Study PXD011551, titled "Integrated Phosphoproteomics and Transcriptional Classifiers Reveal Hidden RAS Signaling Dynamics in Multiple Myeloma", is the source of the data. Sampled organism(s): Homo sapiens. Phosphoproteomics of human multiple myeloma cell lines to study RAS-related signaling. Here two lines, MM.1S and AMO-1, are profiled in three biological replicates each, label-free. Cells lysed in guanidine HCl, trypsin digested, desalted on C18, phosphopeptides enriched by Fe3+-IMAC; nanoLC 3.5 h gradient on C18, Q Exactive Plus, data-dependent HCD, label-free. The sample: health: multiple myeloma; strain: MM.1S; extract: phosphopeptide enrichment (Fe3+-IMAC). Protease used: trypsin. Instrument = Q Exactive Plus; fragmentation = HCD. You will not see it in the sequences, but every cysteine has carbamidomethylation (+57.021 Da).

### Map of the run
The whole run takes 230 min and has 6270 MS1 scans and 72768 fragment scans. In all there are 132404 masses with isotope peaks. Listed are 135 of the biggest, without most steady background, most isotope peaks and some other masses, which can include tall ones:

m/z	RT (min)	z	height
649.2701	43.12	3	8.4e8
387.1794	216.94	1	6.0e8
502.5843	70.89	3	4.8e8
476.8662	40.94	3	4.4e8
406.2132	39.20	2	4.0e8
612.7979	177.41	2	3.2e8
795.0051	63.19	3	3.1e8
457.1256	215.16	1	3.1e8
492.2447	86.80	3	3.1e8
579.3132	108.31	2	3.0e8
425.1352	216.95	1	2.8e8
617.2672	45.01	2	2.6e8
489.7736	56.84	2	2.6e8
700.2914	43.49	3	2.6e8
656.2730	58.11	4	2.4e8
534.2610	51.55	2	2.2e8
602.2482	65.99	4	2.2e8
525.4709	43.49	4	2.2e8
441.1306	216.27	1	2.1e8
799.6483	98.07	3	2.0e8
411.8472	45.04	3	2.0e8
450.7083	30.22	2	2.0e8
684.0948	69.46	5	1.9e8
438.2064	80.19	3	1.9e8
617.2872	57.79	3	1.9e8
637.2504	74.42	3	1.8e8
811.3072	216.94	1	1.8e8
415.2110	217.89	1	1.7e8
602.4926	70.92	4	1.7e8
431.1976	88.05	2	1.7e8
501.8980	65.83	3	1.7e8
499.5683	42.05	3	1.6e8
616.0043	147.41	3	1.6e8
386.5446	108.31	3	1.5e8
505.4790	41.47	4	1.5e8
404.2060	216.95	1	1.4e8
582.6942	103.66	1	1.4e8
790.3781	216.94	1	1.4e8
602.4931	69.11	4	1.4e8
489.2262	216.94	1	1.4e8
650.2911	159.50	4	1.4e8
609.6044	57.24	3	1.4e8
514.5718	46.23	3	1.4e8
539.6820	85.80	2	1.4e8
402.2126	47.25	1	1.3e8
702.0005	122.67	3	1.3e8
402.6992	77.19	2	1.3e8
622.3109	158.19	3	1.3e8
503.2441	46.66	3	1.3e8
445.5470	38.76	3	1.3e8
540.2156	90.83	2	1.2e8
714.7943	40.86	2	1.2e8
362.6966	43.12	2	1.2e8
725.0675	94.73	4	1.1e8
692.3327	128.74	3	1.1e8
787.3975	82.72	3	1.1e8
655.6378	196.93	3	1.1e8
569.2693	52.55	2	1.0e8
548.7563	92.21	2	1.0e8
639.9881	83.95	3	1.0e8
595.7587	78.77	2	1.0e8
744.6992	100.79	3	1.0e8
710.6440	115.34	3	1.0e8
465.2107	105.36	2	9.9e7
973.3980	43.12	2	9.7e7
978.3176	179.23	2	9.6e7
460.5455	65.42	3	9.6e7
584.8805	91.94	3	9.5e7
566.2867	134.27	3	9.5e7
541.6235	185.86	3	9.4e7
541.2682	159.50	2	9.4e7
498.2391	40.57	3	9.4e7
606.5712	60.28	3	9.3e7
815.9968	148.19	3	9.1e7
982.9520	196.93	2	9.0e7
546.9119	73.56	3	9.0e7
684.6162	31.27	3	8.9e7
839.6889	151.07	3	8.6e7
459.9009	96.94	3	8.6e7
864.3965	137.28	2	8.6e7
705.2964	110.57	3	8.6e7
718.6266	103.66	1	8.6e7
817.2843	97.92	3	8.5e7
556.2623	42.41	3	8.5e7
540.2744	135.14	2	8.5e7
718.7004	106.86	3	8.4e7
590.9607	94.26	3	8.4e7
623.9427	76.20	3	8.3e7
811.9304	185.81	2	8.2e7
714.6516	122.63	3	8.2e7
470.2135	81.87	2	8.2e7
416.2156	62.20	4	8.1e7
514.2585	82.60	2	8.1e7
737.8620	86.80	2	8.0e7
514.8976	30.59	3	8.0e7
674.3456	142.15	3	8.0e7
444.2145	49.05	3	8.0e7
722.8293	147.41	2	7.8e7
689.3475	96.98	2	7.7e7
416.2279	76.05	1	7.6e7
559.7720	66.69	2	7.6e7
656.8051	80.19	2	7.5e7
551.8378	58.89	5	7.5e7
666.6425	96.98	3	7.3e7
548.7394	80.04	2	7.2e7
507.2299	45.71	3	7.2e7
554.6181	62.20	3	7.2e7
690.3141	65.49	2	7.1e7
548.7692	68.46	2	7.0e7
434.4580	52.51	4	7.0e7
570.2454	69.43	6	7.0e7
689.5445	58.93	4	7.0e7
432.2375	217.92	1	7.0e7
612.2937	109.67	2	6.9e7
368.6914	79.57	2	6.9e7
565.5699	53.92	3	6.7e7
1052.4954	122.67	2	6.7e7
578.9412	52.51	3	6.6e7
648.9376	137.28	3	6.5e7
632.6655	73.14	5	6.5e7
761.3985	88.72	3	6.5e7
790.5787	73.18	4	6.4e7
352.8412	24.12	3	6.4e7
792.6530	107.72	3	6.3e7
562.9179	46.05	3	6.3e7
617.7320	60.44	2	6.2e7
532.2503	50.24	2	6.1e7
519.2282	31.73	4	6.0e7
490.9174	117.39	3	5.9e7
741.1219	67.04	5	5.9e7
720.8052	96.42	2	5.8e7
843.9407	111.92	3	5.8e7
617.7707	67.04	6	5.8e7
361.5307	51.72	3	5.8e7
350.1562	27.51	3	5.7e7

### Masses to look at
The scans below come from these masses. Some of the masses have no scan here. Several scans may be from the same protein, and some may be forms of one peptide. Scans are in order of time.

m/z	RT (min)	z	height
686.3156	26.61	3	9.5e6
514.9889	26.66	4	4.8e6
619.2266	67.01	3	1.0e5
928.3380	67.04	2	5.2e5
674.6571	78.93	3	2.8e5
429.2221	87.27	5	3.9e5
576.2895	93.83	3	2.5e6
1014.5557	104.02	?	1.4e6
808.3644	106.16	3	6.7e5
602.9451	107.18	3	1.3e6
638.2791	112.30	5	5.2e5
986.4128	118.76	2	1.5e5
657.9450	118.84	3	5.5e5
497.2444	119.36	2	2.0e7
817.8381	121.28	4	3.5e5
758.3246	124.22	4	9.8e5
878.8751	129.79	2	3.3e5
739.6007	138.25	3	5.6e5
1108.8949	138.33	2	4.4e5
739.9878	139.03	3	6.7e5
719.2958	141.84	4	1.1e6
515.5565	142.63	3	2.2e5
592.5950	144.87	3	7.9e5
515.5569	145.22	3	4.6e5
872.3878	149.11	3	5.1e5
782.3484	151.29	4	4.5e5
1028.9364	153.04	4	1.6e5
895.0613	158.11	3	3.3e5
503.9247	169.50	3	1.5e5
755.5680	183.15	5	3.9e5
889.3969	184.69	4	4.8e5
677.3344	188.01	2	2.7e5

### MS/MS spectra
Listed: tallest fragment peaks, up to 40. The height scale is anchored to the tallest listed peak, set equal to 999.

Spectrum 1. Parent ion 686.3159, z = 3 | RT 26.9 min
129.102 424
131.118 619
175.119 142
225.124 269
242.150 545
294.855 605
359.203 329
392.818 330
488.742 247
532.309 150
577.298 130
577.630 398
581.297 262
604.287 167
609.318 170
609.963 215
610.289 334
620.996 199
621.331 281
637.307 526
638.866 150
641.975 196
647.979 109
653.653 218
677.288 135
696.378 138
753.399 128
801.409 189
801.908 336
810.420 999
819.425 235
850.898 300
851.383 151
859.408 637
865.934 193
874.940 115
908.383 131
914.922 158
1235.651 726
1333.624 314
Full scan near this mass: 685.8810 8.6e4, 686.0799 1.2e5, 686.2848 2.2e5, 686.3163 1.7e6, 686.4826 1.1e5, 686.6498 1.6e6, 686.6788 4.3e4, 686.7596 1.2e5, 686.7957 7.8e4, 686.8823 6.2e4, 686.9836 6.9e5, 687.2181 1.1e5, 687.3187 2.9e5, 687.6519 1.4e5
Peptide call: IQNNDNVGKPKS[Phospho]RS[Phospho]PSR (0.85); alternatively something unlisted (0.15)
Source protein: Serine/arginine-rich splicing factor 4 (SRSF4, Q08170)
Ion assignments:
m/z 175.119: y1 +R
m/z 359.203: y3 +PS
m/z 851.383: y14²⁺
m/z 242.150: b2 +IQ
m/z 488.742: y8-H3PO4²⁺
m/z 581.297: y10-H3PO4²⁺
m/z 859.408: y15-H3PO4²⁺
m/z 225.124: b2-NH3
m/z 653.653: prec-H3PO4³⁺

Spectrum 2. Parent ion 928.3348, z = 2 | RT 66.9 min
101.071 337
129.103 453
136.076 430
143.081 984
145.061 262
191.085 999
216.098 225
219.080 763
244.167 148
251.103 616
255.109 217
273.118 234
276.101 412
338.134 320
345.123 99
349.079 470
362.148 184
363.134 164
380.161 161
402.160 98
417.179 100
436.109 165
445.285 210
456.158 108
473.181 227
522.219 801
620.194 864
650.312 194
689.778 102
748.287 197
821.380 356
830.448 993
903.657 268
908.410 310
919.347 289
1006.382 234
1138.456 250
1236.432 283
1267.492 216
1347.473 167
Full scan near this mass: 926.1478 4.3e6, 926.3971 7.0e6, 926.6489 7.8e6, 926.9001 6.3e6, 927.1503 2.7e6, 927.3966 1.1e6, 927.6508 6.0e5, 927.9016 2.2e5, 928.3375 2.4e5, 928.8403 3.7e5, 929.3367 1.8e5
Peptide call: SMGSQEDDSGNKPSSYS[Phospho] (0.95)
Source protein: COP9 signalosome complex subunit 3 (COPS3, Q9UNS2)
Ion assignments:
m/z 349.079: y2 +YS[Phospho]
m/z 436.109: y3 +S
m/z 620.194: y5 +PS
m/z 748.287: y6 +K
m/z 919.347: y8 +GN
m/z 1006.382: y9 +S
m/z 1236.432: y11 +DD
m/z 219.080: b2 +SM
m/z 276.101: b3 +G
m/z 363.134: b4 +S
m/z 251.103: y2-H3PO4
m/z 338.134: y3-H3PO4
m/z 522.219: y5-H3PO4
m/z 650.312: y6-H3PO4
m/z 821.380: y8-H3PO4
m/z 908.410: y9-H3PO4
m/z 1138.456: y11-H3PO4
m/z 1267.492: y12-H3PO4
m/z 1347.473: y12-H2O
m/z 345.123: b4-H2O
m/z 473.181: b5-H2O
m/z 191.085: a2
m/z 145.061: int. GS
m/z 216.098: int. SQ
m/z 255.109: int. GSQ-H2O
m/z 273.118: int. GSQ
m/z 402.160: int. GSQE
m/z 101.071: imm. Q
m/z 136.076: imm. Y

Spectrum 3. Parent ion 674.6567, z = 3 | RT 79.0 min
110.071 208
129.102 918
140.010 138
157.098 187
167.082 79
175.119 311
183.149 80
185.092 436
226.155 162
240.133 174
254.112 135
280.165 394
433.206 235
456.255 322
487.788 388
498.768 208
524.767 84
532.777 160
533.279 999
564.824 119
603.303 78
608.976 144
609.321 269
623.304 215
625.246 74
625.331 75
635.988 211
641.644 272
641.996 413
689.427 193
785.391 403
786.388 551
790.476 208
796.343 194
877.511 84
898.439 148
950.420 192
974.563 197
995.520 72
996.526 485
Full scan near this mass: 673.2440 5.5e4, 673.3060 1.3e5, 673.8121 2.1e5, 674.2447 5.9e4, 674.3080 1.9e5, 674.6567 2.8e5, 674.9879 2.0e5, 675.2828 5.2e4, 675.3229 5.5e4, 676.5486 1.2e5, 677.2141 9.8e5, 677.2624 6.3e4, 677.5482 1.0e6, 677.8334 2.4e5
Peptide call: KPQEEDS[Phospho]PGPSTSSVLKR (0.90)
Source protein: Selenoprotein S (SELENOS, Q9BQE4)
Ion assignments:
m/z 175.119: y1 +R
m/z 689.427: y6
m/z 790.476: y7 +T
m/z 877.511: y8 +S
m/z 974.563: y9 +P
m/z 487.788: y9²⁺
m/z 564.824: y11²⁺ +PG
m/z 226.155: b2 +KP
m/z 898.439: y17-H3PO4²⁺
m/z 796.343: b7-H3PO4
m/z 950.420: b9-H3PO4
m/z 641.996: prec-H3PO4³⁺

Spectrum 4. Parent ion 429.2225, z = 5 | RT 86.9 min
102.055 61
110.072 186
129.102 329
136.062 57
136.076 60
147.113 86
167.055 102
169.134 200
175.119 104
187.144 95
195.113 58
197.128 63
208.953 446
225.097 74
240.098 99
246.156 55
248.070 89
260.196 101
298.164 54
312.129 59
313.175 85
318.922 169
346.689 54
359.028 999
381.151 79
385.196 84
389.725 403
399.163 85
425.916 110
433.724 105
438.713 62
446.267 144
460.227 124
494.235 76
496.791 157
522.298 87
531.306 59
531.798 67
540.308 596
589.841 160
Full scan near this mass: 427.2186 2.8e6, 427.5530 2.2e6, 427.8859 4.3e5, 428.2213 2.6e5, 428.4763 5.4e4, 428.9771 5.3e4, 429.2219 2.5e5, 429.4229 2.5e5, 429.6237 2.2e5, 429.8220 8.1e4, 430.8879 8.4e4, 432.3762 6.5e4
Peptide call: SSHSIKEPVSTLHRLS[Phospho]QR (0.99)
Source protein: Pleckstrin homology domain-containing family A member 3 (PLEKHA3, Q9HB20)
Ion assignments:
m/z 175.119: y1 +R
m/z 438.713: y6²⁺
m/z 312.129: b3 +SSH
m/z 399.163: b4 +S
m/z 385.196: b7²⁺ +IKE
m/z 433.724: b8²⁺ +P
m/z 389.725: y6-H3PO4²⁺
m/z 446.267: y7-H3PO4²⁺
m/z 496.791: y8-H3PO4²⁺
m/z 540.308: y9-H3PO4²⁺
m/z 589.841: y10-H3PO4²⁺
m/z 381.151: b4-H2O
m/z 494.235: b5-H2O
m/z 102.055: imm. E
m/z 110.072: imm. H

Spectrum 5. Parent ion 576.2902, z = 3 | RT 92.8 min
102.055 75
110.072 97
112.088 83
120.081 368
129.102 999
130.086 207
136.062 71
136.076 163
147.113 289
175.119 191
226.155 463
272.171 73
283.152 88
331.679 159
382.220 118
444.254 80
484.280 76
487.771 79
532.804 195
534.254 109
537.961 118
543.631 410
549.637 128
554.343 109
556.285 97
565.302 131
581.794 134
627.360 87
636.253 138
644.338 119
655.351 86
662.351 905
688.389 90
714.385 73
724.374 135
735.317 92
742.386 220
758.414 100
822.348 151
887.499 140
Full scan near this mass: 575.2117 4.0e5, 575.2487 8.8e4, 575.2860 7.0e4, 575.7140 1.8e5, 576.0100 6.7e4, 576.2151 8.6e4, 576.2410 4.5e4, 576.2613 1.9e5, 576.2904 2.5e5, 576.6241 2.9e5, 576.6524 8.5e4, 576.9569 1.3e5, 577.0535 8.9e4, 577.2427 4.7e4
Peptide call: RGS[Phospho]VSSVSPKPPSSFK (0.70); alternatively RGSVS[Phospho]SVSPKPPSSFK (0.15); alternatively something unlisted (0.15)
These differ only in where the modification sits.
Source protein: Denticleless protein homolog (DTL, Q9NZJ0)
Ion assignments under the best match:
m/z 147.113: y1 +K
m/z 565.302: y5
m/z 283.152: y5²⁺
m/z 662.351: y6 +P
m/z 331.679: y6²⁺
m/z 887.499: y8 +PK
m/z 444.254: y8²⁺
m/z 487.771: y9²⁺ +S
m/z 129.102: y1-H2O
m/z 130.086: y1-NH3
m/z 644.338: y6-H2O
m/z 382.220: b4-H3PO4
m/z 556.285: b6-H3PO4
m/z 636.253: b6-H2O
m/z 655.351: b7-H3PO4
m/z 735.317: b7-H2O
m/z 742.386: b8-H3PO4
m/z 822.348: b8-H2O
m/z 543.631: prec-H3PO4³⁺
m/z 226.155: int. PK
m/z 112.088: imm. R-NH3
m/z 120.081: imm. F

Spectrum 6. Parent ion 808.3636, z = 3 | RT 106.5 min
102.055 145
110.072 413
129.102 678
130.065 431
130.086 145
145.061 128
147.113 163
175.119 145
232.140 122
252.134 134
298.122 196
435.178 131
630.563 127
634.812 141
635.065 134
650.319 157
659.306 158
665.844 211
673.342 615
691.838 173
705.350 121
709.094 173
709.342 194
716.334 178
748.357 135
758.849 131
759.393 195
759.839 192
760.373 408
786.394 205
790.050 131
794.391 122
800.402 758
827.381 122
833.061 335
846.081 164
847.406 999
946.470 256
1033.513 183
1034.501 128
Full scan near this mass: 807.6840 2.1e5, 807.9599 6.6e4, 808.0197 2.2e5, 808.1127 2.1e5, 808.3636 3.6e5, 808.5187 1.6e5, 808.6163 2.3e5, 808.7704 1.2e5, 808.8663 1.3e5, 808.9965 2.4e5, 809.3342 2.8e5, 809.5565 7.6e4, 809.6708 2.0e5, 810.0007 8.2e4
Peptide call: RLNS[Phospho]SSGSGSGSSGSSVSSPSWAGR with an M+2 precursor (0.15); alternatively RLNSS[Phospho]SGSGSGSSGSSVSSPSWAGR with an M+2 precursor (0.15); alternatively RLNSSS[Phospho]GSGSGSSGSSVSSPSWAGR with an M+2 precursor (0.15); alternatively RLNSSSGS[Phospho]GSGSSGSSVSSPSWAGR with an M+2 precursor (0.10); alternatively something unlisted (0.45)
These differ only in where the modification sits.
Source protein: Inositol-trisphosphate 3-kinase B (ITPKB, P27987), if the peptide is right
Ion assignments under the best match:
m/z 175.119: y1 +R
m/z 232.140: y2 +G
m/z 673.342: y6
m/z 760.373: y7 +S
m/z 847.406: y8 +S
m/z 946.470: y9 +V
m/z 1033.513: y10 +S
m/z 435.178: b8²⁺

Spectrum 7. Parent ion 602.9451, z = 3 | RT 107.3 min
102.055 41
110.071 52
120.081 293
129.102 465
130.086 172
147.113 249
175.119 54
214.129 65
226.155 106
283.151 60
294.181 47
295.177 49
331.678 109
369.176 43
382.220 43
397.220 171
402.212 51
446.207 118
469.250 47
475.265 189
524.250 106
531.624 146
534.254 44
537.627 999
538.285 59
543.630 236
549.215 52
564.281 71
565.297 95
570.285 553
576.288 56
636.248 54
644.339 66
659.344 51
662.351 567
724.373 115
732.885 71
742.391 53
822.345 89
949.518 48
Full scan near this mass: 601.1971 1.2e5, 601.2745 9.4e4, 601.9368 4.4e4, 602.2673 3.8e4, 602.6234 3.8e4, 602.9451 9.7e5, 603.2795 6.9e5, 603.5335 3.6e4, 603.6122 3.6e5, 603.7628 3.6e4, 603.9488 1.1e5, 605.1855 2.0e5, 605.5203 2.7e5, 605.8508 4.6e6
Peptide call: RGS[Phospho]VSSVS[Phospho]PKPPSSFK (0.60); alternatively RGS[Phospho]VSS[Phospho]VSPKPPSSFK (0.20); alternatively RGSVS[Phospho]SVS[Phospho]PKPPSSFK (0.05); alternatively RGS[Phospho]VS[Phospho]SVSPKPPSSFK (0.05)
These differ only in where the modification sits.
Source protein: Denticleless protein homolog (DTL, Q9NZJ0)
Ion assignments under the best match:
m/z 147.113: y1 +K
m/z 294.181: y2 +F
m/z 565.297: y5 +PSS
m/z 283.151: y5²⁺
m/z 662.351: y6 +P
m/z 331.678: y6²⁺
m/z 214.129: b2 +RG
m/z 129.102: y1-H2O
m/z 130.086: y1-NH3
m/z 644.339: y6-H2O
m/z 382.220: b4-H3PO4
m/z 469.250: b5-H3PO4
m/z 549.215: b5-H2O
m/z 636.248: b6-H2O
m/z 822.345: b8-H3PO4
m/z 524.250: b10-H3PO4²⁺
m/z 570.285: prec-H3PO4³⁺
m/z 226.155: int. PK
m/z 369.176: int. PPSS
m/z 120.081: imm. F

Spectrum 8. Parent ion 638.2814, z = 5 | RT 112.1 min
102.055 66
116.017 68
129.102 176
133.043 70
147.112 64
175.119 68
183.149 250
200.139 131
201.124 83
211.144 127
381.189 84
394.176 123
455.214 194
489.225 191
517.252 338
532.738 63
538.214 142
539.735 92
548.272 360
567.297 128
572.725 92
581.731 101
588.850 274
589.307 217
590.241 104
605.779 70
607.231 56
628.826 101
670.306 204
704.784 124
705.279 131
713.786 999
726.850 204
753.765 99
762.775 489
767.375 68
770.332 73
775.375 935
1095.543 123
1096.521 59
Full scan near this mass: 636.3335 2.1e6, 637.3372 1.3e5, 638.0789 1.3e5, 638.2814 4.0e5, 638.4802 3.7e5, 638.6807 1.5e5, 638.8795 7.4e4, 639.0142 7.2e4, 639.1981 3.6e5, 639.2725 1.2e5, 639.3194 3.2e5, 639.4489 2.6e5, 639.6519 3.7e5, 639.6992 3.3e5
Peptide call: RRTYS[Phospho]DTDSCSDIPLEDPDRPVHCSK with an M+1 precursor (0.60); alternatively RRT[Phospho]YSDTDSCSDIPLEDPDRPVHCSK with an M+1 precursor (0.25); alternatively something unlisted (0.15)
These differ only in where the modification sits.
Source protein: Pleckstrin homology domain-containing family A member 3 (PLEKHA3, Q9HB20)
Ion assignments under the best match:
m/z 147.112: y1 +K
m/z 394.176: y3 +CS
m/z 1095.543: y9
m/z 548.272: y9²⁺
m/z 670.306: y11²⁺ +ED
m/z 726.850: y12²⁺ +L
m/z 775.375: y13²⁺ +P
m/z 517.252: y13³⁺
m/z 538.214: b8²⁺
m/z 581.731: b9²⁺ +S
m/z 762.775: b12²⁺ +CSD
m/z 129.102: y1-H2O
m/z 381.189: b6-H3PO4²⁺
m/z 489.225: b8-H3PO4²⁺
m/z 532.738: b9-H3PO4²⁺
m/z 572.725: b9-H2O²⁺
m/z 713.786: b12-H3PO4²⁺
m/z 753.765: b12-H2O²⁺
m/z 770.332: b13-H3PO4²⁺
m/z 183.149: int. IP-CO
m/z 211.144: int. IP
m/z 455.214: int. PLED
m/z 102.055: imm. E
m/z 133.043: imm. C(cam)

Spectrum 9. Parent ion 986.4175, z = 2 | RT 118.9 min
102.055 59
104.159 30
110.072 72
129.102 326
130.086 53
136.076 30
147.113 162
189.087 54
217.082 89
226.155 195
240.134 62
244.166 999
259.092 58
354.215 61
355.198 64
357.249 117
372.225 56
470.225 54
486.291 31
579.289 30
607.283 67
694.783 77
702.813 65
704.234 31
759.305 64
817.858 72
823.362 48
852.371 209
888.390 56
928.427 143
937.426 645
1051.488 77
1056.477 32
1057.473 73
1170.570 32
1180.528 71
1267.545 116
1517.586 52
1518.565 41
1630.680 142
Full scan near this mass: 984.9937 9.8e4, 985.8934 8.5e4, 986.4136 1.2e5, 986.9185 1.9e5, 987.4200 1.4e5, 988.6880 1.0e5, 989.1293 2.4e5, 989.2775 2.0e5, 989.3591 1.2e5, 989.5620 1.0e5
Peptide call: VAS[Phospho]ETHSEGSEYEELPK (0.90); alternatively VASET[Phospho]HSEGSEYEELPK (0.05)
These differ only in where the modification sits.
Source protein: Protein PRRC2B (PRRC2B, Q5JSZ5)
Ion assignments under the best match:
m/z 147.113: y1 +K
m/z 244.166: y2 +P
m/z 357.249: y3 +L
m/z 486.291: y4 +E
m/z 1051.488: y9
m/z 1180.528: y10 +E
m/z 1267.545: y11 +S
m/z 702.813: y12²⁺ +H
m/z 817.858: y14²⁺ +ET
m/z 129.102: y1-H2O
m/z 130.086: y1-NH3
m/z 226.155: y2-H2O
m/z 852.371: y15-H3PO4²⁺
m/z 240.134: b3-H3PO4
m/z 470.225: b5-H3PO4
m/z 607.283: b6-H3PO4
m/z 823.362: b8-H3PO4
m/z 694.783: b13-H3PO4²⁺
m/z 1517.586: b14-H3PO4
m/z 759.305: b14-H3PO4²⁺
m/z 1630.680: b15-H3PO4
m/z 937.426: prec-H3PO4²⁺
m/z 189.087: int. SE-CO
m/z 217.082: int. SE
m/z 259.092: int. EE
m/z 102.055: imm. E
m/z 110.072: imm. H
m/z 136.076: imm. Y

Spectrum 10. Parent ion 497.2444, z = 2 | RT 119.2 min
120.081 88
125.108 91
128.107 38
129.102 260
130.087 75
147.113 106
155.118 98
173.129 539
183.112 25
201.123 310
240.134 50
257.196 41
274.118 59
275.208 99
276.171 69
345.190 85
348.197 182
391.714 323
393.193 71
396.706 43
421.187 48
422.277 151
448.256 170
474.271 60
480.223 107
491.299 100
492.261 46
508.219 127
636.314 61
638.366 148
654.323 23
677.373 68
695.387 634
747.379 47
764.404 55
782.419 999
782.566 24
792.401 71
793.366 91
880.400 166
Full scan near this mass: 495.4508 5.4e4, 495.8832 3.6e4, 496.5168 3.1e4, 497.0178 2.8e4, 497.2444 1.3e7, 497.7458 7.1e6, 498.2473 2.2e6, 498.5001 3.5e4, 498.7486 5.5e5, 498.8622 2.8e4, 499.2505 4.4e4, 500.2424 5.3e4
Peptide call: LSGFS[Phospho]FKK (0.99)
Source protein: Myristoylated alanine-rich C-kinase substrate (MARCKS, P29966)
Ion assignments:
m/z 147.113: y1 +K
m/z 275.208: y2 +K
m/z 422.277: y3 +F
m/z 793.366: y6 +GFS[Phospho]
m/z 880.400: y7 +S
m/z 201.123: b2 +LS
m/z 129.102: y1-H2O
m/z 130.087: y1-NH3
m/z 257.196: y2-H2O
m/z 491.299: y4-H3PO4
m/z 638.366: y5-H3PO4
m/z 695.387: y6-H3PO4
m/z 348.197: y6-H3PO4²⁺
m/z 782.419: y7-H3PO4
m/z 391.714: y7-H3PO4²⁺
m/z 183.112: b2-H2O
m/z 240.134: b3-H2O
m/z 173.129: a2
m/z 448.256: prec-H3PO4²⁺
m/z 276.171: int. FK
m/z 120.081: imm. F

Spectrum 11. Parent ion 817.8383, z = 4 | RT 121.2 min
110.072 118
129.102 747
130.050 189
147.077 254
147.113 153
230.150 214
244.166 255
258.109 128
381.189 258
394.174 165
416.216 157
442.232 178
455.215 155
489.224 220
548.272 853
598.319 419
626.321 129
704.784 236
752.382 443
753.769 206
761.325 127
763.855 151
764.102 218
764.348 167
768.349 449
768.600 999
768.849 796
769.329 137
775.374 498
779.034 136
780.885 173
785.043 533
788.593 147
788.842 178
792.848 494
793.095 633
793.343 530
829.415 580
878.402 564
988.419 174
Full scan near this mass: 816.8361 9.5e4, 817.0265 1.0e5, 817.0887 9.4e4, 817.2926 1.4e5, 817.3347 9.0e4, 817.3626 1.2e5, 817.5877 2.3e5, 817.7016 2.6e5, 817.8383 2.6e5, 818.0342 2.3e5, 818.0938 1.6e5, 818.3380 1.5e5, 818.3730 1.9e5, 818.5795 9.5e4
Peptide call: RRTYS[Phospho]DTDSCS[Phospho]DIPLEDPDRPVHCSK with an M+2 precursor (0.35); alternatively RRTYS[Phospho]DTDS[Phospho]CSDIPLEDPDRPVHCSK with an M+2 precursor (0.20); alternatively RRT[Phospho]YSDTDSCS[Phospho]DIPLEDPDRPVHCSK with an M+2 precursor (0.15); alternatively RRT[Phospho]YSDTDS[Phospho]CSDIPLEDPDRPVHCSK with an M+2 precursor (0.10); alternatively something unlisted (0.20)
These differ only in where the modification sits.
Source protein: Pleckstrin homology domain-containing family A member 3 (PLEKHA3, Q9HB20), if the peptide is right
Ion assignments under the best match:
m/z 147.113: y1 +K
m/z 394.174: y3 +CS
m/z 442.232: y7²⁺
m/z 548.272: y9²⁺ +PD
m/z 775.374: y13²⁺
m/z 129.102: y1-H2O
m/z 381.189: b6-H3PO4²⁺
m/z 489.224: b8-H3PO4²⁺
m/z 753.769: b12-H3PO4²⁺
m/z 792.848: prec-H3PO4⁴⁺
m/z 455.215: int. PLED
m/z 110.072: imm. H
m/z 793.095: prec-H3PO4⁴⁺ iso1
m/z 793.343: prec-H3PO4⁴⁺ iso2

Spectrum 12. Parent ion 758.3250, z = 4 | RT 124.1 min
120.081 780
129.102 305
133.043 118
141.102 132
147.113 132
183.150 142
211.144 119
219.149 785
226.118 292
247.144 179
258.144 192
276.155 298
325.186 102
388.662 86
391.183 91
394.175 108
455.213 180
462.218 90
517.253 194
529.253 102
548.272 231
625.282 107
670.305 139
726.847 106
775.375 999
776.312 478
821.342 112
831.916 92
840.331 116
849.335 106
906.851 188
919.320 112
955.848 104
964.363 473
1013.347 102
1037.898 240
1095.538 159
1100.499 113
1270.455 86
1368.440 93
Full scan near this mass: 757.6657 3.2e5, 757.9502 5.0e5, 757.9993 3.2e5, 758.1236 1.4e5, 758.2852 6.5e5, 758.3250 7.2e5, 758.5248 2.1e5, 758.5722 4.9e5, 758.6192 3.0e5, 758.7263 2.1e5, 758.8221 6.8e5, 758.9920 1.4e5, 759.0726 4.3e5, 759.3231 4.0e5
Peptide call: RTYS[Phospho]DTDSCSDIPLEDPDRPVHCSK (0.45); alternatively RT[Phospho]YSDTDSCSDIPLEDPDRPVHCSK (0.25); alternatively RTYSDT[Phospho]DSCSDIPLEDPDRPVHCSK (0.10); alternatively something unlisted (0.20)
These differ only in where the modification sits.
Source protein: Pleckstrin homology domain-containing family A member 3 (PLEKHA3, Q9HB20)
Ion assignments under the best match:
m/z 147.113: y1 +K
m/z 394.175: y3 +CS
m/z 1095.538: y9
m/z 548.272: y9²⁺
m/z 670.305: y11²⁺ +ED
m/z 726.847: y12²⁺ +L
m/z 775.375: y13²⁺ +P
m/z 517.253: y13³⁺
m/z 831.916: y14²⁺ +I
m/z 919.320: b7
m/z 1368.440: b11
m/z 129.102: y1-H2O
m/z 821.342: b7-H3PO4
m/z 1270.455: b11-H3PO4
m/z 455.213: int. PLED
m/z 133.043: imm. C(cam)

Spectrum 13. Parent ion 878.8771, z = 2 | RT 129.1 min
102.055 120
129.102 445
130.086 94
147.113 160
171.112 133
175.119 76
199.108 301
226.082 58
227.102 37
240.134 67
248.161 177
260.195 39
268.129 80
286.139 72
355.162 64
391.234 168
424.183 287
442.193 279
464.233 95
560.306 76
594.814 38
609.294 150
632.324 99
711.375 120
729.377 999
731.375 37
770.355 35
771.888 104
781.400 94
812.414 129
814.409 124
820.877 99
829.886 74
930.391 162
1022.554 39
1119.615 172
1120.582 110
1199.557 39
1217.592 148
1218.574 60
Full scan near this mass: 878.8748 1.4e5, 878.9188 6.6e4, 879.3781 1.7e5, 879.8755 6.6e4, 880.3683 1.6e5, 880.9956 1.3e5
Peptide call: TPSSS[Phospho]PPIT[Phospho]PPASETK (0.60); alternatively TPSS[Phospho]SPPIT[Phospho]PPASETK (0.25); alternatively TPS[Phospho]SSPPIT[Phospho]PPASETK (0.10)
These differ only in where the modification sits.
Source protein: Denticleless protein homolog (DTL, Q9NZJ0)
Ion assignments under the best match:
m/z 147.113: y1 +K
m/z 248.161: y2 +T
m/z 464.233: y4 +SE
m/z 632.324: y6 +PA
m/z 729.377: y7 +P
m/z 609.294: y11²⁺
m/z 199.108: b2 +TP
m/z 286.139: b3 +S
m/z 129.102: y1-H2O
m/z 130.086: y1-NH3
m/z 812.414: y8-H3PO4
m/z 1022.554: y10-H3PO4
m/z 560.306: y11-H3PO4²⁺
m/z 268.129: b3-H2O
m/z 355.162: b4-H2O
m/z 442.193: b5-H3PO4
m/z 930.391: b9-H3PO4
m/z 171.112: a2
m/z 829.886: prec-H3PO4²⁺
m/z 102.055: imm. E

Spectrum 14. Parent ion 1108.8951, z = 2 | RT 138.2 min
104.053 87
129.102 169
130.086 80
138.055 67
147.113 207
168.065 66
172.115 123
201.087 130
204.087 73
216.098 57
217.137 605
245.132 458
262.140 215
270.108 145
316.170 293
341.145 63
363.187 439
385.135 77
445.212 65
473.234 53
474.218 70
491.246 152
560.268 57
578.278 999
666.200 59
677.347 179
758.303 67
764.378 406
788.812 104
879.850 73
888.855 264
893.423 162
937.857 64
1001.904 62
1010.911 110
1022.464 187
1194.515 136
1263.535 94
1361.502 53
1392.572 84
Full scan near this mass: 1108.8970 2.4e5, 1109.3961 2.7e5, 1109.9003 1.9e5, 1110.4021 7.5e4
Peptide call: MLAES[Phospho]DES[Phospho]GDEESVSQTDK (0.99)
Source protein: Oxysterol-binding protein 1 (OSBP, P22059)
Ion assignments:
m/z 147.113: y1 +K
m/z 262.140: y2 +D
m/z 363.187: y3 +T
m/z 491.246: y4 +Q
m/z 578.278: y5 +S
m/z 677.347: y6 +V
m/z 764.378: y7 +S
m/z 893.423: y8 +E
m/z 1022.464: y9 +E
m/z 1194.515: y11 +GD
m/z 1361.502: y12 +S[Phospho]
m/z 245.132: b2 +ML
m/z 316.170: b3 +A
m/z 445.212: b4 +E
m/z 129.102: y1-H2O
m/z 130.086: y1-NH3
m/z 473.234: y4-H2O
m/z 474.218: y4-NH3
m/z 560.268: y5-H2O
m/z 1263.535: y12-H3PO4
m/z 1392.572: y13-H3PO4
m/z 758.303: b7-H3PO4
m/z 217.137: a2
m/z 201.087: int. AE
m/z 216.098: int. SQ
m/z 104.053: imm. M

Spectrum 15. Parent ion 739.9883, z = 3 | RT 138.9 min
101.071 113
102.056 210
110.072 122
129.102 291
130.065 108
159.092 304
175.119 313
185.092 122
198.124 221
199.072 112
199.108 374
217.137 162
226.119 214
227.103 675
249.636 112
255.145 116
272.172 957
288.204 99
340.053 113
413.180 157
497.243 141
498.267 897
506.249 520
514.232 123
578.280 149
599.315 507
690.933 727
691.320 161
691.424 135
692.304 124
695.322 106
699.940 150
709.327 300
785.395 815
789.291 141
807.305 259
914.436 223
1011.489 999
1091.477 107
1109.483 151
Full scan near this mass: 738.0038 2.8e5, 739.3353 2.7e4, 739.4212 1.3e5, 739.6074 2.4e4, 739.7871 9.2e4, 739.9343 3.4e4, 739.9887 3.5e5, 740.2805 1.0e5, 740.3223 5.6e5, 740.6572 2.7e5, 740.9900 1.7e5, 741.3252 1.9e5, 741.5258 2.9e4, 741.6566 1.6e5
Peptide call: N[Deamidated]GSPNKQPS[Phospho]SEPEWTPEPR (0.80); alternatively NGSPN[Deamidated]KQPS[Phospho]SEPEWTPEPR (0.05); alternatively something unlisted (0.15)
Source protein: Protein PRRC2B (PRRC2B, Q5JSZ5)
Ion assignments under the best match:
m/z 175.119: y1 +R
m/z 272.172: y2 +P
m/z 498.267: y4 +PE
m/z 249.636: y4²⁺
m/z 599.315: y5 +T
m/z 785.395: y6 +W
m/z 914.436: y7 +E
m/z 1011.489: y8 +P
m/z 506.249: y8²⁺
m/z 255.145: y2-NH3
m/z 497.243: y8-H2O²⁺
m/z 709.327: b7-H2O
m/z 1109.483: b11-H3PO4
m/z 185.092: int. SP
m/z 198.124: int. QP-CO
m/z 199.108: int. TP
m/z 226.119: int. QP
m/z 227.103: int. EP
m/z 413.180: int. PEW
m/z 514.232: int. PEWT
m/z 101.071: imm. Q
m/z 102.056: imm. E
m/z 159.092: imm. W

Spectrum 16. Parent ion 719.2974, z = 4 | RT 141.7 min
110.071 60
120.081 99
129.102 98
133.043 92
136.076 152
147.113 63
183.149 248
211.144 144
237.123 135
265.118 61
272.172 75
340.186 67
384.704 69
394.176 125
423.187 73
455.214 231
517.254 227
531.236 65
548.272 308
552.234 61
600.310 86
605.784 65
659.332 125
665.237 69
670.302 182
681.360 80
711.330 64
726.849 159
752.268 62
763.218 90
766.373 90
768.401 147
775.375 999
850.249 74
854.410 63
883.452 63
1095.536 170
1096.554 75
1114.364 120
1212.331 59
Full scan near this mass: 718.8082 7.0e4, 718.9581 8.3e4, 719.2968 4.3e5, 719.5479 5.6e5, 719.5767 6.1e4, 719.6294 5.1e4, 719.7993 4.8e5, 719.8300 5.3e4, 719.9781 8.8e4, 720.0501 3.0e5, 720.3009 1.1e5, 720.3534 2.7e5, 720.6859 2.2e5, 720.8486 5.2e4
Peptide call: TYS[Phospho]DTDSCSDIPLEDPDRPVHCSK (0.55); alternatively TYSDT[Phospho]DSCSDIPLEDPDRPVHCSK (0.25); alternatively TYSDTDS[Phospho]CSDIPLEDPDRPVHCSK (0.10); alternatively TYSDTDSCS[Phospho]DIPLEDPDRPVHCSK (0.05)
These differ only in where the modification sits.
Source protein: Pleckstrin homology domain-containing family A member 3 (PLEKHA3, Q9HB20)
Ion assignments under the best match:
m/z 147.113: y1 +K
m/z 394.176: y3 +CS
m/z 531.236: y4 +H
m/z 883.452: y7 +RPV
m/z 1095.536: y9 +PD
m/z 548.272: y9²⁺
m/z 605.784: y10²⁺ +D
m/z 670.302: y11²⁺ +E
m/z 726.849: y12²⁺ +L
m/z 775.375: y13²⁺ +P
m/z 517.254: y13³⁺
m/z 265.118: b2 +TY
m/z 763.218: b6
m/z 850.249: b7 +S
m/z 1212.331: b10 +CSD
m/z 129.102: y1-H2O
m/z 766.373: y13-H2O²⁺
m/z 665.237: b6-H3PO4
m/z 752.268: b7-H3PO4
m/z 1114.364: b10-H3PO4
m/z 237.123: a2
m/z 183.149: int. IP-CO
m/z 211.144: int. IP
m/z 340.186: int. PLE
m/z 455.214: int. PLED
m/z 110.071: imm. H
m/z 133.043: imm. C(cam)
m/z 136.076: imm. Y

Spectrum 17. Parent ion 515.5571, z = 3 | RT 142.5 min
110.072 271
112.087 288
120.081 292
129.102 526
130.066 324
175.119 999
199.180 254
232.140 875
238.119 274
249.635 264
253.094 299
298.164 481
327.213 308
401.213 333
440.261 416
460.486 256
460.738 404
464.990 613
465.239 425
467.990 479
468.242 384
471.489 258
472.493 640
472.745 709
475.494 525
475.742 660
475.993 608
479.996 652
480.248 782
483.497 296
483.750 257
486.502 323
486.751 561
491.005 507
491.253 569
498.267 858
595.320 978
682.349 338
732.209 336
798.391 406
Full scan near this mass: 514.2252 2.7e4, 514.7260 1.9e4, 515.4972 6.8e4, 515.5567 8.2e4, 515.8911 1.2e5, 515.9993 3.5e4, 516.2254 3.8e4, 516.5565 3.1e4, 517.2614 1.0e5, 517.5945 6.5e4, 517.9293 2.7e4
Peptide call: DHGS[Phospho]WSLSPPPER (0.70); alternatively DHGSWS[Phospho]LSPPPER (0.30)
These differ only in where the modification sits.
Source protein: Serine/threonine-protein kinase 11-interacting protein (STK11IP, Q8N1F8)
Ion assignments under the best match:
m/z 175.119: y1 +R
m/z 401.213: y3 +PE
m/z 498.267: y4 +P
m/z 249.635: y4²⁺
m/z 595.320: y5 +P
m/z 298.164: y5²⁺
m/z 682.349: y6 +S
m/z 253.094: b2 +DH
m/z 732.209: b6-H2O
m/z 110.072: imm. H
m/z 112.087: imm. R-NH3

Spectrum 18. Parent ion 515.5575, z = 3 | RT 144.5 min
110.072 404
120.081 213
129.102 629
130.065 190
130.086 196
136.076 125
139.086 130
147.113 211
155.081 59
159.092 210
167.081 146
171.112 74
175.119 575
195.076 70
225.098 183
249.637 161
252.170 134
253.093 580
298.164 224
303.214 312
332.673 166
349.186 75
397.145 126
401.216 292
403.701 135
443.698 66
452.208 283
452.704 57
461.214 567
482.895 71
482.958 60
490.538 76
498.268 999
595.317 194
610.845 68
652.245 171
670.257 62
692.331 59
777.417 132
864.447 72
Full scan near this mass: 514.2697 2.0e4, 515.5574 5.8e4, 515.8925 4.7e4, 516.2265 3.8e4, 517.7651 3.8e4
Peptide call: DHGSWSLS[Phospho]PPPER (0.99)
Source protein: Serine/threonine-protein kinase 11-interacting protein (STK11IP, Q8N1F8)
Ion assignments:
m/z 175.119: y1 +R
m/z 401.216: y3 +PE
m/z 498.268: y4 +P
m/z 249.637: y4²⁺
m/z 595.317: y5 +P
m/z 298.164: y5²⁺
m/z 253.093: b2 +DH
m/z 397.145: b4 +GS
m/z 670.257: b6 +WS
m/z 332.673: y6-H3PO4²⁺
m/z 652.245: b6-H2O
m/z 225.098: a2
m/z 482.895: prec-H3PO4³⁺
m/z 110.072: imm. H
m/z 159.092: imm. W

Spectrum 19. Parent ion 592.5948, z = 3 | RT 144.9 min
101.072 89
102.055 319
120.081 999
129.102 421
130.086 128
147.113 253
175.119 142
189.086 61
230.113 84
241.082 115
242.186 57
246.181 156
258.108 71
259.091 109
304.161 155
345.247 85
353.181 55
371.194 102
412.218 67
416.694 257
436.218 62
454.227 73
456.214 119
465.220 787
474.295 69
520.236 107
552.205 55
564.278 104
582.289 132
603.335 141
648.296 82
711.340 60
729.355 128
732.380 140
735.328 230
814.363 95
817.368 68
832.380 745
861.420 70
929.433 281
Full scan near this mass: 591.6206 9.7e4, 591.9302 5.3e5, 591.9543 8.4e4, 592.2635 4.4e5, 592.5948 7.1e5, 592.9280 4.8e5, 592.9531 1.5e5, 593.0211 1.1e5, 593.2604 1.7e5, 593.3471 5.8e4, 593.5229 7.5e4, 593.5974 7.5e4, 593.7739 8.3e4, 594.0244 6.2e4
Peptide call: LKFS[Phospho]DDEEEEEVVK (0.99)
Source protein: Protein PRRC2B (PRRC2B, Q5JSZ5)
Ion assignments:
m/z 147.113: y1 +K
m/z 246.181: y2 +V
m/z 345.247: y3 +V
m/z 474.295: y4 +E
m/z 603.335: y5 +E
m/z 732.380: y6 +E
m/z 861.420: y7 +E
m/z 242.186: b2 +LK
m/z 129.102: y1-H2O
m/z 130.086: y1-NH3
m/z 817.368: b7-H3PO4
m/z 102.055: imm. E
m/z 120.081: imm. F

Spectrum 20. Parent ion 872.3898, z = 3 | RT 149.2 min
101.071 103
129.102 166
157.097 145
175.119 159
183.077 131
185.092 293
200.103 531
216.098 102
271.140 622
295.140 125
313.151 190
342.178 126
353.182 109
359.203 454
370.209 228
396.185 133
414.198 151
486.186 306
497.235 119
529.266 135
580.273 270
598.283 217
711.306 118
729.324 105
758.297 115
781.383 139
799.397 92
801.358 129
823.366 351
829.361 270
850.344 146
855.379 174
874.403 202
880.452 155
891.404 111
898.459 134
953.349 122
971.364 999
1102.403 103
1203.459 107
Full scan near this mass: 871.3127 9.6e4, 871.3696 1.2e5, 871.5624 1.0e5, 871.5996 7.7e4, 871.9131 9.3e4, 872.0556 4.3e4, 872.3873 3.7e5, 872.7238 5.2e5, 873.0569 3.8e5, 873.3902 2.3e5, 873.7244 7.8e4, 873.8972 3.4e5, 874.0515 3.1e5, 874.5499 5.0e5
Peptide call: AQAVASTSTVPSPSQTMPSCTS[Phospho]PSR (0.80); alternatively AQAVASTSTVPSPSQTMPSCT[Phospho]SPSR (0.10)
These differ only in where the modification sits.
Source protein: AN1-type zinc finger protein 2B (ZFAND2B, Q8WV99)
Ion assignments under the best match:
m/z 175.119: y1 +R
m/z 359.203: y3 +PS
m/z 971.364: y8
m/z 486.186: y8²⁺
m/z 1102.403: y9 +M
m/z 1203.459: y10 +T
m/z 758.297: y13²⁺ +PSQ
m/z 850.344: y15²⁺ +PS
m/z 200.103: b2 +AQ
m/z 271.140: b3 +A
m/z 370.209: b4 +V
m/z 342.178: y3-NH3
m/z 953.349: y8-H2O
m/z 801.358: y15-H3PO4²⁺
m/z 183.077: b2-NH3
m/z 353.182: b4-NH3
m/z 799.397: b9-H2O
m/z 898.459: b10-H2O
m/z 157.097: int. PS-CO
m/z 185.092: int. PS
m/z 216.098: int. SQ
m/z 295.140: int. PSQ-H2O
m/z 313.151: int. PSQ
m/z 414.198: int. PSQT
m/z 497.235: int. PSPSQ
m/z 598.283: int. PSPSQT
m/z 101.071: imm. Q

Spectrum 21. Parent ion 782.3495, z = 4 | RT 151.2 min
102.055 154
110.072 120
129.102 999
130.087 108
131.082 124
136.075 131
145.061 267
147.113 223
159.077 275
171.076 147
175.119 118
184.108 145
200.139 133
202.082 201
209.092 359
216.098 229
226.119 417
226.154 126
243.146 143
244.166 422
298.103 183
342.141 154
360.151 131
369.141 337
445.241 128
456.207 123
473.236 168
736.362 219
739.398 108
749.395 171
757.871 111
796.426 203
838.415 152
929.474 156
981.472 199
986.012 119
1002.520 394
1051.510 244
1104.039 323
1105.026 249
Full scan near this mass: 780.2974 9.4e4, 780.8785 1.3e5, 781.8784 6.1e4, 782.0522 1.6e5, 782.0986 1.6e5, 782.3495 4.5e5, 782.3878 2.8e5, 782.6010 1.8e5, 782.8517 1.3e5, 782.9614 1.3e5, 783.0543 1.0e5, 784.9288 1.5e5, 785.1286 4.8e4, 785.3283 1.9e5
Peptide call: TGSNISGAS[Phospho]SDIS[Phospho]LDEQYKHQLEETKK with an M+1 precursor (0.35); alternatively TGSNISGASS[Phospho]DIS[Phospho]LDEQYKHQLEETKK with an M+1 precursor (0.30); alternatively TGSNIS[Phospho]GASSDIS[Phospho]LDEQYKHQLEETKK with an M+1 precursor (0.05); alternatively TGSNISGAS[Phospho]SDISLDEQYKHQLEET[Phospho]KK with an M+1 precursor (0.05); alternatively something unlisted (0.25)
These differ only in where the modification sits.
Source protein: Oxysterol-binding protein 1 (OSBP, P22059), if the peptide is right
Ion assignments under the best match:
m/z 147.113: y1 +K
m/z 838.415: y13²⁺
m/z 159.077: b2 +TG
m/z 360.151: b4 +SN
m/z 473.236: b5 +I
m/z 129.102: y1-H2O
m/z 130.087: y1-NH3
m/z 929.474: y15-H3PO4²⁺
m/z 986.012: y16-H3PO4²⁺
m/z 342.141: b4-H2O
m/z 456.207: b5-NH3
m/z 131.082: a2
m/z 445.241: a5
m/z 216.098: int. SGA
m/z 102.055: imm. E
m/z 110.072: imm. H
m/z 136.075: imm. Y

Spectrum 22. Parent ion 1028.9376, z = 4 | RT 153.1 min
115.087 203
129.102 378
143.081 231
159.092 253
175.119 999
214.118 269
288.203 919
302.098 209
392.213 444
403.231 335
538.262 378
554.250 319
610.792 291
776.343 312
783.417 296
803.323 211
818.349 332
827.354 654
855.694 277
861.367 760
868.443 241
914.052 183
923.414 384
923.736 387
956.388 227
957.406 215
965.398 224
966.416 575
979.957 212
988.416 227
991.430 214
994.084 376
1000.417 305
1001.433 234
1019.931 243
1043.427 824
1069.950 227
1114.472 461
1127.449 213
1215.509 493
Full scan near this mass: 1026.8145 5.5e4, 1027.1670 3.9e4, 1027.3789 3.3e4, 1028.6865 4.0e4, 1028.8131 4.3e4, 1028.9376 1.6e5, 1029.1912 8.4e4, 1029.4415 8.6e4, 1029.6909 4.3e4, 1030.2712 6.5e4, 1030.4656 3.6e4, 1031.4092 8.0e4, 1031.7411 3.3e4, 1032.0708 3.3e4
Peptide call: SGTVGRRS[Phospho]PELSYQNSSDHANEEWETASESSDFSER with an M+1 precursor (0.55); alternatively S[Phospho]GTVGRRSPELSYQNSSDHANEEWETASESSDFSER with an M+1 precursor (0.20); alternatively SGT[Phospho]VGRRSPELSYQNSSDHANEEWETASESSDFSER with an M+1 precursor (0.10)
These differ only in where the modification sits.
Source protein: Protein PRRC2B (PRRC2B, Q5JSZ5)
Ion assignments under the best match:
m/z 175.119: y1 +R
m/z 538.262: y4 +FSE
m/z 827.354: y7 +SSD
m/z 956.388: y8 +E
m/z 1043.427: y9 +S
m/z 1114.472: y10 +A
m/z 1215.509: y11 +T
m/z 554.250: b10²⁺
m/z 610.792: b11²⁺ +L
m/z 1001.433: b18²⁺
m/z 818.349: b22³⁺
m/z 861.367: b23³⁺ +E
m/z 966.416: b25³⁺ +WE
m/z 783.417: b8-H3PO4
m/z 392.213: b8-H3PO4²⁺
m/z 159.092: imm. W

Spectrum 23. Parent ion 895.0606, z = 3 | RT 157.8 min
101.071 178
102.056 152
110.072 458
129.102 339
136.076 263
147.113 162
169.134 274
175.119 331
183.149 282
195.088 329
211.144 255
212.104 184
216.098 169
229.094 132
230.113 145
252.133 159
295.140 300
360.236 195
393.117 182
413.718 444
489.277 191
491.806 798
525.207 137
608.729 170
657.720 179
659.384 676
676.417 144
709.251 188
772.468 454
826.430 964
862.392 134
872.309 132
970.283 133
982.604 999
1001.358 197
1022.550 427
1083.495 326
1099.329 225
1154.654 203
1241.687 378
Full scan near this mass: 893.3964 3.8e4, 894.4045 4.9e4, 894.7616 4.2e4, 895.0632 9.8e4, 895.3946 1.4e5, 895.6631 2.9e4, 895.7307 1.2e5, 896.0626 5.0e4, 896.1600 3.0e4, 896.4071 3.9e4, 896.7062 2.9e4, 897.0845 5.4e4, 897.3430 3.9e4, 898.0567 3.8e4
Peptide call: HGSGADS[Phospho]DYENTQSGDPLLGLEGKR (0.90); alternatively HGS[Phospho]GADSDYENTQSGDPLLGLEGKR (0.05)
These differ only in where the modification sits.
Source protein: ARF GTPase-activating protein GIT1 (GIT1, Q9Y2X7)
Ion assignments under the best match:
m/z 175.119: y1 +R
m/z 360.236: y3 +GK
m/z 489.277: y4 +E
m/z 659.384: y6 +GL
m/z 772.468: y7 +L
m/z 982.604: y9 +PL
m/z 491.806: y9²⁺
m/z 1154.654: y11 +GD
m/z 1241.687: y12 +S
m/z 195.088: b2 +HG
m/z 525.207: b6
m/z 1099.329: b10
m/z 657.720: b12²⁺ +NT
m/z 709.251: b8-H3PO4
m/z 872.309: b9-H3PO4
m/z 1001.358: b10-H3PO4
m/z 608.729: b12-H3PO4²⁺
m/z 862.392: prec-H3PO4³⁺
m/z 183.149: int. PL-CO
m/z 211.144: int. PL
m/z 212.104: int. TQ-H2O
m/z 216.098: int. NT
m/z 230.113: int. TQ
m/z 101.071: imm. Q
m/z 102.056: imm. E
m/z 110.072: imm. H
m/z 136.076: imm. Y

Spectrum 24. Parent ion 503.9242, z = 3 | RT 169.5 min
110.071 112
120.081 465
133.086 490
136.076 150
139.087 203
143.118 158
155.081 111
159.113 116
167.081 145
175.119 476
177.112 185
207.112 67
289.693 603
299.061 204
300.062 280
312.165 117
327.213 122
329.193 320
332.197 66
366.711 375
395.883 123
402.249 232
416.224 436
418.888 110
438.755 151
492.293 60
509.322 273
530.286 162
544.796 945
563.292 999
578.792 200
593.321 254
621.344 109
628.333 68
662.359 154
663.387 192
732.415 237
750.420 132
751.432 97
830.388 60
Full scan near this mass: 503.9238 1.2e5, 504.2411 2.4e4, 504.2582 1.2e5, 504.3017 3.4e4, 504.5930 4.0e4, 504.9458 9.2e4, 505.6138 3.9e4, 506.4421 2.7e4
Peptide call: RAVLS[Phospho]PGSVFSPGR (0.99)
Source protein: Inositol-trisphosphate 3-kinase B (ITPKB, P27987)
Ion assignments:
m/z 175.119: y1 +R
m/z 329.193: y3 +PG
m/z 416.224: y4 +S
m/z 563.292: y5 +F
m/z 662.359: y6 +V
m/z 327.213: b3 +RAV
m/z 312.165: y3-NH3
m/z 509.322: b5-H3PO4
m/z 663.387: b7-H3PO4
m/z 332.197: b7-H3PO4²⁺
m/z 750.420: b8-H3PO4
m/z 830.388: b8-H2O
m/z 120.081: imm. F

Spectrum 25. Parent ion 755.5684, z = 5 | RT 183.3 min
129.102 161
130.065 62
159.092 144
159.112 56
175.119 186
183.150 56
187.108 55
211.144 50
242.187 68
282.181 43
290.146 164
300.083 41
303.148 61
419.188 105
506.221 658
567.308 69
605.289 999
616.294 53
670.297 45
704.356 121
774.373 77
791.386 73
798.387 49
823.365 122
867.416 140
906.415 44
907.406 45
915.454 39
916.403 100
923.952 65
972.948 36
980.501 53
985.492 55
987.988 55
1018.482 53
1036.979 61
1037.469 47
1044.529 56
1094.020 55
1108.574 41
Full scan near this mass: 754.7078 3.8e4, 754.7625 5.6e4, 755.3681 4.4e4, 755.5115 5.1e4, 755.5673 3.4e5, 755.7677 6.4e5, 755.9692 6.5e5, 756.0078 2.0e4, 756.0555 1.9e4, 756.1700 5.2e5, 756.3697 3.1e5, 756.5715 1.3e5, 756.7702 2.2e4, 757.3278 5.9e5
Peptide call: KLSDHKLNNT[Phospho]PDSDWLQLKPLAGTDDSVVSEDR (0.50); alternatively KLS[Phospho]DHKLNNTPDSDWLQLKPLAGTDDSVVSEDR (0.45)
These differ only in where the modification sits.
Source protein: Zinc transporter ZIP10 (SLC39A10, Q9ULF5)
Ion assignments under the best match:
m/z 175.119: y1 +R
m/z 290.146: y2 +D
m/z 419.188: y3 +E
m/z 506.221: y4 +S
m/z 605.289: y5 +V
m/z 303.148: y5²⁺
m/z 704.356: y6 +V
m/z 791.386: y7 +S
m/z 906.415: y8 +D
m/z 242.187: b2 +KL
m/z 616.294: b10²⁺
m/z 823.365: b14²⁺
m/z 916.403: b15²⁺ +W
m/z 972.948: b16²⁺ +L
m/z 1036.979: b17²⁺ +Q
m/z 567.308: b10-H3PO4²⁺
m/z 867.416: b15-H3PO4²⁺
m/z 907.406: b15-H2O²⁺
m/z 923.952: b16-H3PO4²⁺
m/z 987.988: b17-H3PO4²⁺
m/z 1044.529: b18-H3PO4²⁺
m/z 1108.574: b19-H3PO4²⁺
m/z 159.112: int. SV-CO
m/z 183.150: int. PL-CO
m/z 187.108: int. SV
m/z 211.144: int. PL
m/z 282.181: int. PLA
m/z 159.092: imm. W

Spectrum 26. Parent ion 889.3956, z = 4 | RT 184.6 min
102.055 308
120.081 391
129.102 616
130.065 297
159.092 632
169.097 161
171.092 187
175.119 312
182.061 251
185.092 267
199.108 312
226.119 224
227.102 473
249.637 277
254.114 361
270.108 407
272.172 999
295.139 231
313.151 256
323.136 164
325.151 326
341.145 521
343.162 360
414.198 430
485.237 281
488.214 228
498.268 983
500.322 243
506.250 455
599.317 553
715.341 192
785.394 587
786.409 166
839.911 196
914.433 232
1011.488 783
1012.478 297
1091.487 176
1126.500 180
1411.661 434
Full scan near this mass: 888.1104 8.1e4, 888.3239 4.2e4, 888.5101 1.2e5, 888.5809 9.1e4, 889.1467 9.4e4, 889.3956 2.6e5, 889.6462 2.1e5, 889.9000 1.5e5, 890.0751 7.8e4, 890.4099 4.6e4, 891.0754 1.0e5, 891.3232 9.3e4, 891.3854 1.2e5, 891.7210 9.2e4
Peptide call: EGTAFNISSWDKN[Deamidated]GS[Phospho]PNKQPSSEPEWTPEPR with an M+1 precursor (0.65); alternatively EGTAFNISSWDKNGS[Phospho]PN[Deamidated]KQPSSEPEWTPEPR with an M+1 precursor (0.10); alternatively something unlisted (0.25)
Source protein: Protein PRRC2B (PRRC2B, Q5JSZ5), if the peptide is right
Ion assignments under the best match:
m/z 175.119: y1 +R
m/z 272.172: y2 +P
m/z 498.268: y4 +PE
m/z 249.637: y4²⁺
m/z 599.317: y5 +T
m/z 785.394: y6 +W
m/z 914.433: y7 +E
m/z 1011.488: y8 +P
m/z 506.250: y8²⁺
m/z 1411.661: y12
m/z 270.108: b3-H2O
m/z 341.145: b4-H2O
m/z 488.214: b5-H2O
m/z 715.341: b7-H2O
m/z 102.055: a1
m/z 185.092: int. PS
m/z 199.108: int. TP
m/z 226.119: int. QP
m/z 227.102: int. EP
m/z 295.139: int. QPS-H2O
m/z 313.151: int. QPS
m/z 120.081: imm. F
m/z 159.092: imm. W

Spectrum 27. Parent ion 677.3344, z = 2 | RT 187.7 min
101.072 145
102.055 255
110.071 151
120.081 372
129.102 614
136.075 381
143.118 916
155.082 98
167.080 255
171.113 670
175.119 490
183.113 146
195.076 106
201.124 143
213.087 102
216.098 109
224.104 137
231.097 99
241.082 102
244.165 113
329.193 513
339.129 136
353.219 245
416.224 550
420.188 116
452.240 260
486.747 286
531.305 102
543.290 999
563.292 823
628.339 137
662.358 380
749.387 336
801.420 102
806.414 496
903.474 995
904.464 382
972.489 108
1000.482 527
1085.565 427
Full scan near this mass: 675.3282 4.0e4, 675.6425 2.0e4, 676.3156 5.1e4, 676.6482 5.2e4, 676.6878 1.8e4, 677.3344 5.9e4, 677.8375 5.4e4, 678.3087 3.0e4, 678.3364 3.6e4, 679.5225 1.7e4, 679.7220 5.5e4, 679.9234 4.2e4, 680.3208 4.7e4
Against scan 24, this peptide measures about 156.10 Da lighter. Recurring here: that scan's y1, y3, y4, y5 and y6. Moved by the same mass: scan 24's b3 to 171.113 (b2 here).
Peptide call: AVLS[Phospho]PGSVFSPGR (0.99)
Source protein: Inositol-trisphosphate 3-kinase B (ITPKB, P27987)
Ion assignments:
m/z 175.119: y1 +R
m/z 329.193: y3 +PG
m/z 416.224: y4 +S
m/z 563.292: y5 +F
m/z 662.358: y6 +V
m/z 749.387: y7 +S
m/z 806.414: y8 +G
m/z 903.474: y9 +P
m/z 452.240: y9²⁺
m/z 171.113: b2 +AV
m/z 972.489: y10-H3PO4
m/z 486.747: y10-H3PO4²⁺
m/z 1085.565: y11-H3PO4
m/z 543.290: y11-H3PO4²⁺
m/z 353.219: b4-H3PO4
m/z 143.118: a2
m/z 628.339: prec-H3PO4²⁺
m/z 155.082: int. PG
m/z 120.081: imm. F

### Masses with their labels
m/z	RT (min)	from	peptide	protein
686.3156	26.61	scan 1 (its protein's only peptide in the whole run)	IQNNDNVGKPKS[Phospho]RS[Phospho]PSR	SRSF4 (rests on one peptide)
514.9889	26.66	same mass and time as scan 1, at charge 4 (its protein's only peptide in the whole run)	IQNNDNVGKPKS[Phospho]RS[Phospho]PSR	SRSF4 (rests on one peptide)
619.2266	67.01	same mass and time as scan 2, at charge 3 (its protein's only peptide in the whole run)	SMGSQEDDSGNKPSSYS[Phospho]	COPS3 (rests on one peptide)
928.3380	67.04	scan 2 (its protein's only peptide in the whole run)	SMGSQEDDSGNKPSSYS[Phospho]	COPS3 (rests on one peptide)
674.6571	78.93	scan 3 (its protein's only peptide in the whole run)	KPQEEDS[Phospho]PGPSTSSVLKR	SELENOS (rests on one peptide)
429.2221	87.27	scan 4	SSHSIKEPVSTLHRLS[Phospho]QR	PLEKHA3
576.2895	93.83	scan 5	RGS[Phospho]VSSVSPKPPSSFK (site uncertain)	DTL
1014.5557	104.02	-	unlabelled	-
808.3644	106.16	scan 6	RLNS[Phospho]SSGSGSGSSGSSVSSPSWAGR with an M+2 precursor (only a guess)	ITPKB, if the peptide is right
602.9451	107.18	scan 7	RGS[Phospho]VSSVS[Phospho]PKPPSSFK (site uncertain)	DTL
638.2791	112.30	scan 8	RRTYS[Phospho]DTDSCSDIPLEDPDRPVHCSK with an M+1 precursor (site uncertain)	PLEKHA3
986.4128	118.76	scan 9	VAS[Phospho]ETHSEGSEYEELPK (site uncertain)	PRRC2B
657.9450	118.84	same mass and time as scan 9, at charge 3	VAS[Phospho]ETHSEGSEYEELPK (site uncertain)	PRRC2B
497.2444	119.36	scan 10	LSGFS[Phospho]FKK	MARCKS
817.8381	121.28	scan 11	RRTYS[Phospho]DTDSCS[Phospho]DIPLEDPDRPVHCSK with an M+2 precursor (only a guess)	PLEKHA3, if the peptide is right
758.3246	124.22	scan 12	RTYS[Phospho]DTDSCSDIPLEDPDRPVHCSK (site uncertain)	PLEKHA3
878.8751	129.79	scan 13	TPSSS[Phospho]PPIT[Phospho]PPASETK (site uncertain)	DTL
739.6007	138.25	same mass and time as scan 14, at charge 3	MLAES[Phospho]DES[Phospho]GDEESVSQTDK	OSBP
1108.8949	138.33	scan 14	MLAES[Phospho]DES[Phospho]GDEESVSQTDK	OSBP
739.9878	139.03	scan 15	N[Deamidated]GSPNKQPS[Phospho]SEPEWTPEPR (uncertain)	PRRC2B
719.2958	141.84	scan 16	TYS[Phospho]DTDSCSDIPLEDPDRPVHCSK (site uncertain)	PLEKHA3
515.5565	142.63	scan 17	DHGS[Phospho]WSLSPPPER (site uncertain)	STK11IP
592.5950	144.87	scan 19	LKFS[Phospho]DDEEEEEVVK	PRRC2B
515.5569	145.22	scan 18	DHGSWSLS[Phospho]PPPER	STK11IP
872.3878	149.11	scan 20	AQAVASTSTVPSPSQTMPSCTS[Phospho]PSR (site uncertain)	ZFAND2B
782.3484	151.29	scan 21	TGSNISGAS[Phospho]SDIS[Phospho]LDEQYKHQLEETKK with an M+1 precursor (only a guess)	OSBP, if the peptide is right
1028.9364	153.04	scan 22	SGTVGRRS[Phospho]PELSYQNSSDHANEEWETASESSDFSER with an M+1 precursor (site uncertain)	PRRC2B
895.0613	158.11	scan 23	HGSGADS[Phospho]DYENTQSGDPLLGLEGKR (site uncertain)	GIT1
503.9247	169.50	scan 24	RAVLS[Phospho]PGSVFSPGR	ITPKB
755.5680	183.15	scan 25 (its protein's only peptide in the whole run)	KLSDHKLNNT[Phospho]PDSDWLQLKPLAGTDDSVVSEDR (site uncertain)	SLC39A10 (rests on one peptide)
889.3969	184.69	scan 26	EGTAFNISSWDKN[Deamidated]GS[Phospho]PNKQPSSEPEWTPEPR with an M+1 precursor (uncertain)	PRRC2B, if the peptide is right
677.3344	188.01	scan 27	AVLS[Phospho]PGSVFSPGR	ITPKB

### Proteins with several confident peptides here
- Scans 4, 8, 12 and 16: 4 peptides of Pleckstrin homology domain-containing family A member 3 (PLEKHA3, Q9HB20). These scans cover residues 221-238 and 240-265 of its 300 residues. Scan 11 may belong here too.
- Scans 5, 7 and 13: 2 peptides of Denticleless protein homolog (DTL, Q9NZJ0). These scans cover residues 483-498 and 508-523 of its 730 residues.
- Scans 9, 15, 19 and 22: 4 peptides of Protein PRRC2B (PRRC2B, Q5JSZ5). These scans cover residues 385-398, 905-923, 1130-1146 and 1351-1386 of its 2229 residues. Scan 26 may belong here too.
- Scans 24 and 27: 2 peptides of Inositol-trisphosphate 3-kinase B (ITPKB, P27987). These scans cover residues 39-52 of its 946 residues. Scan 6 may belong here too.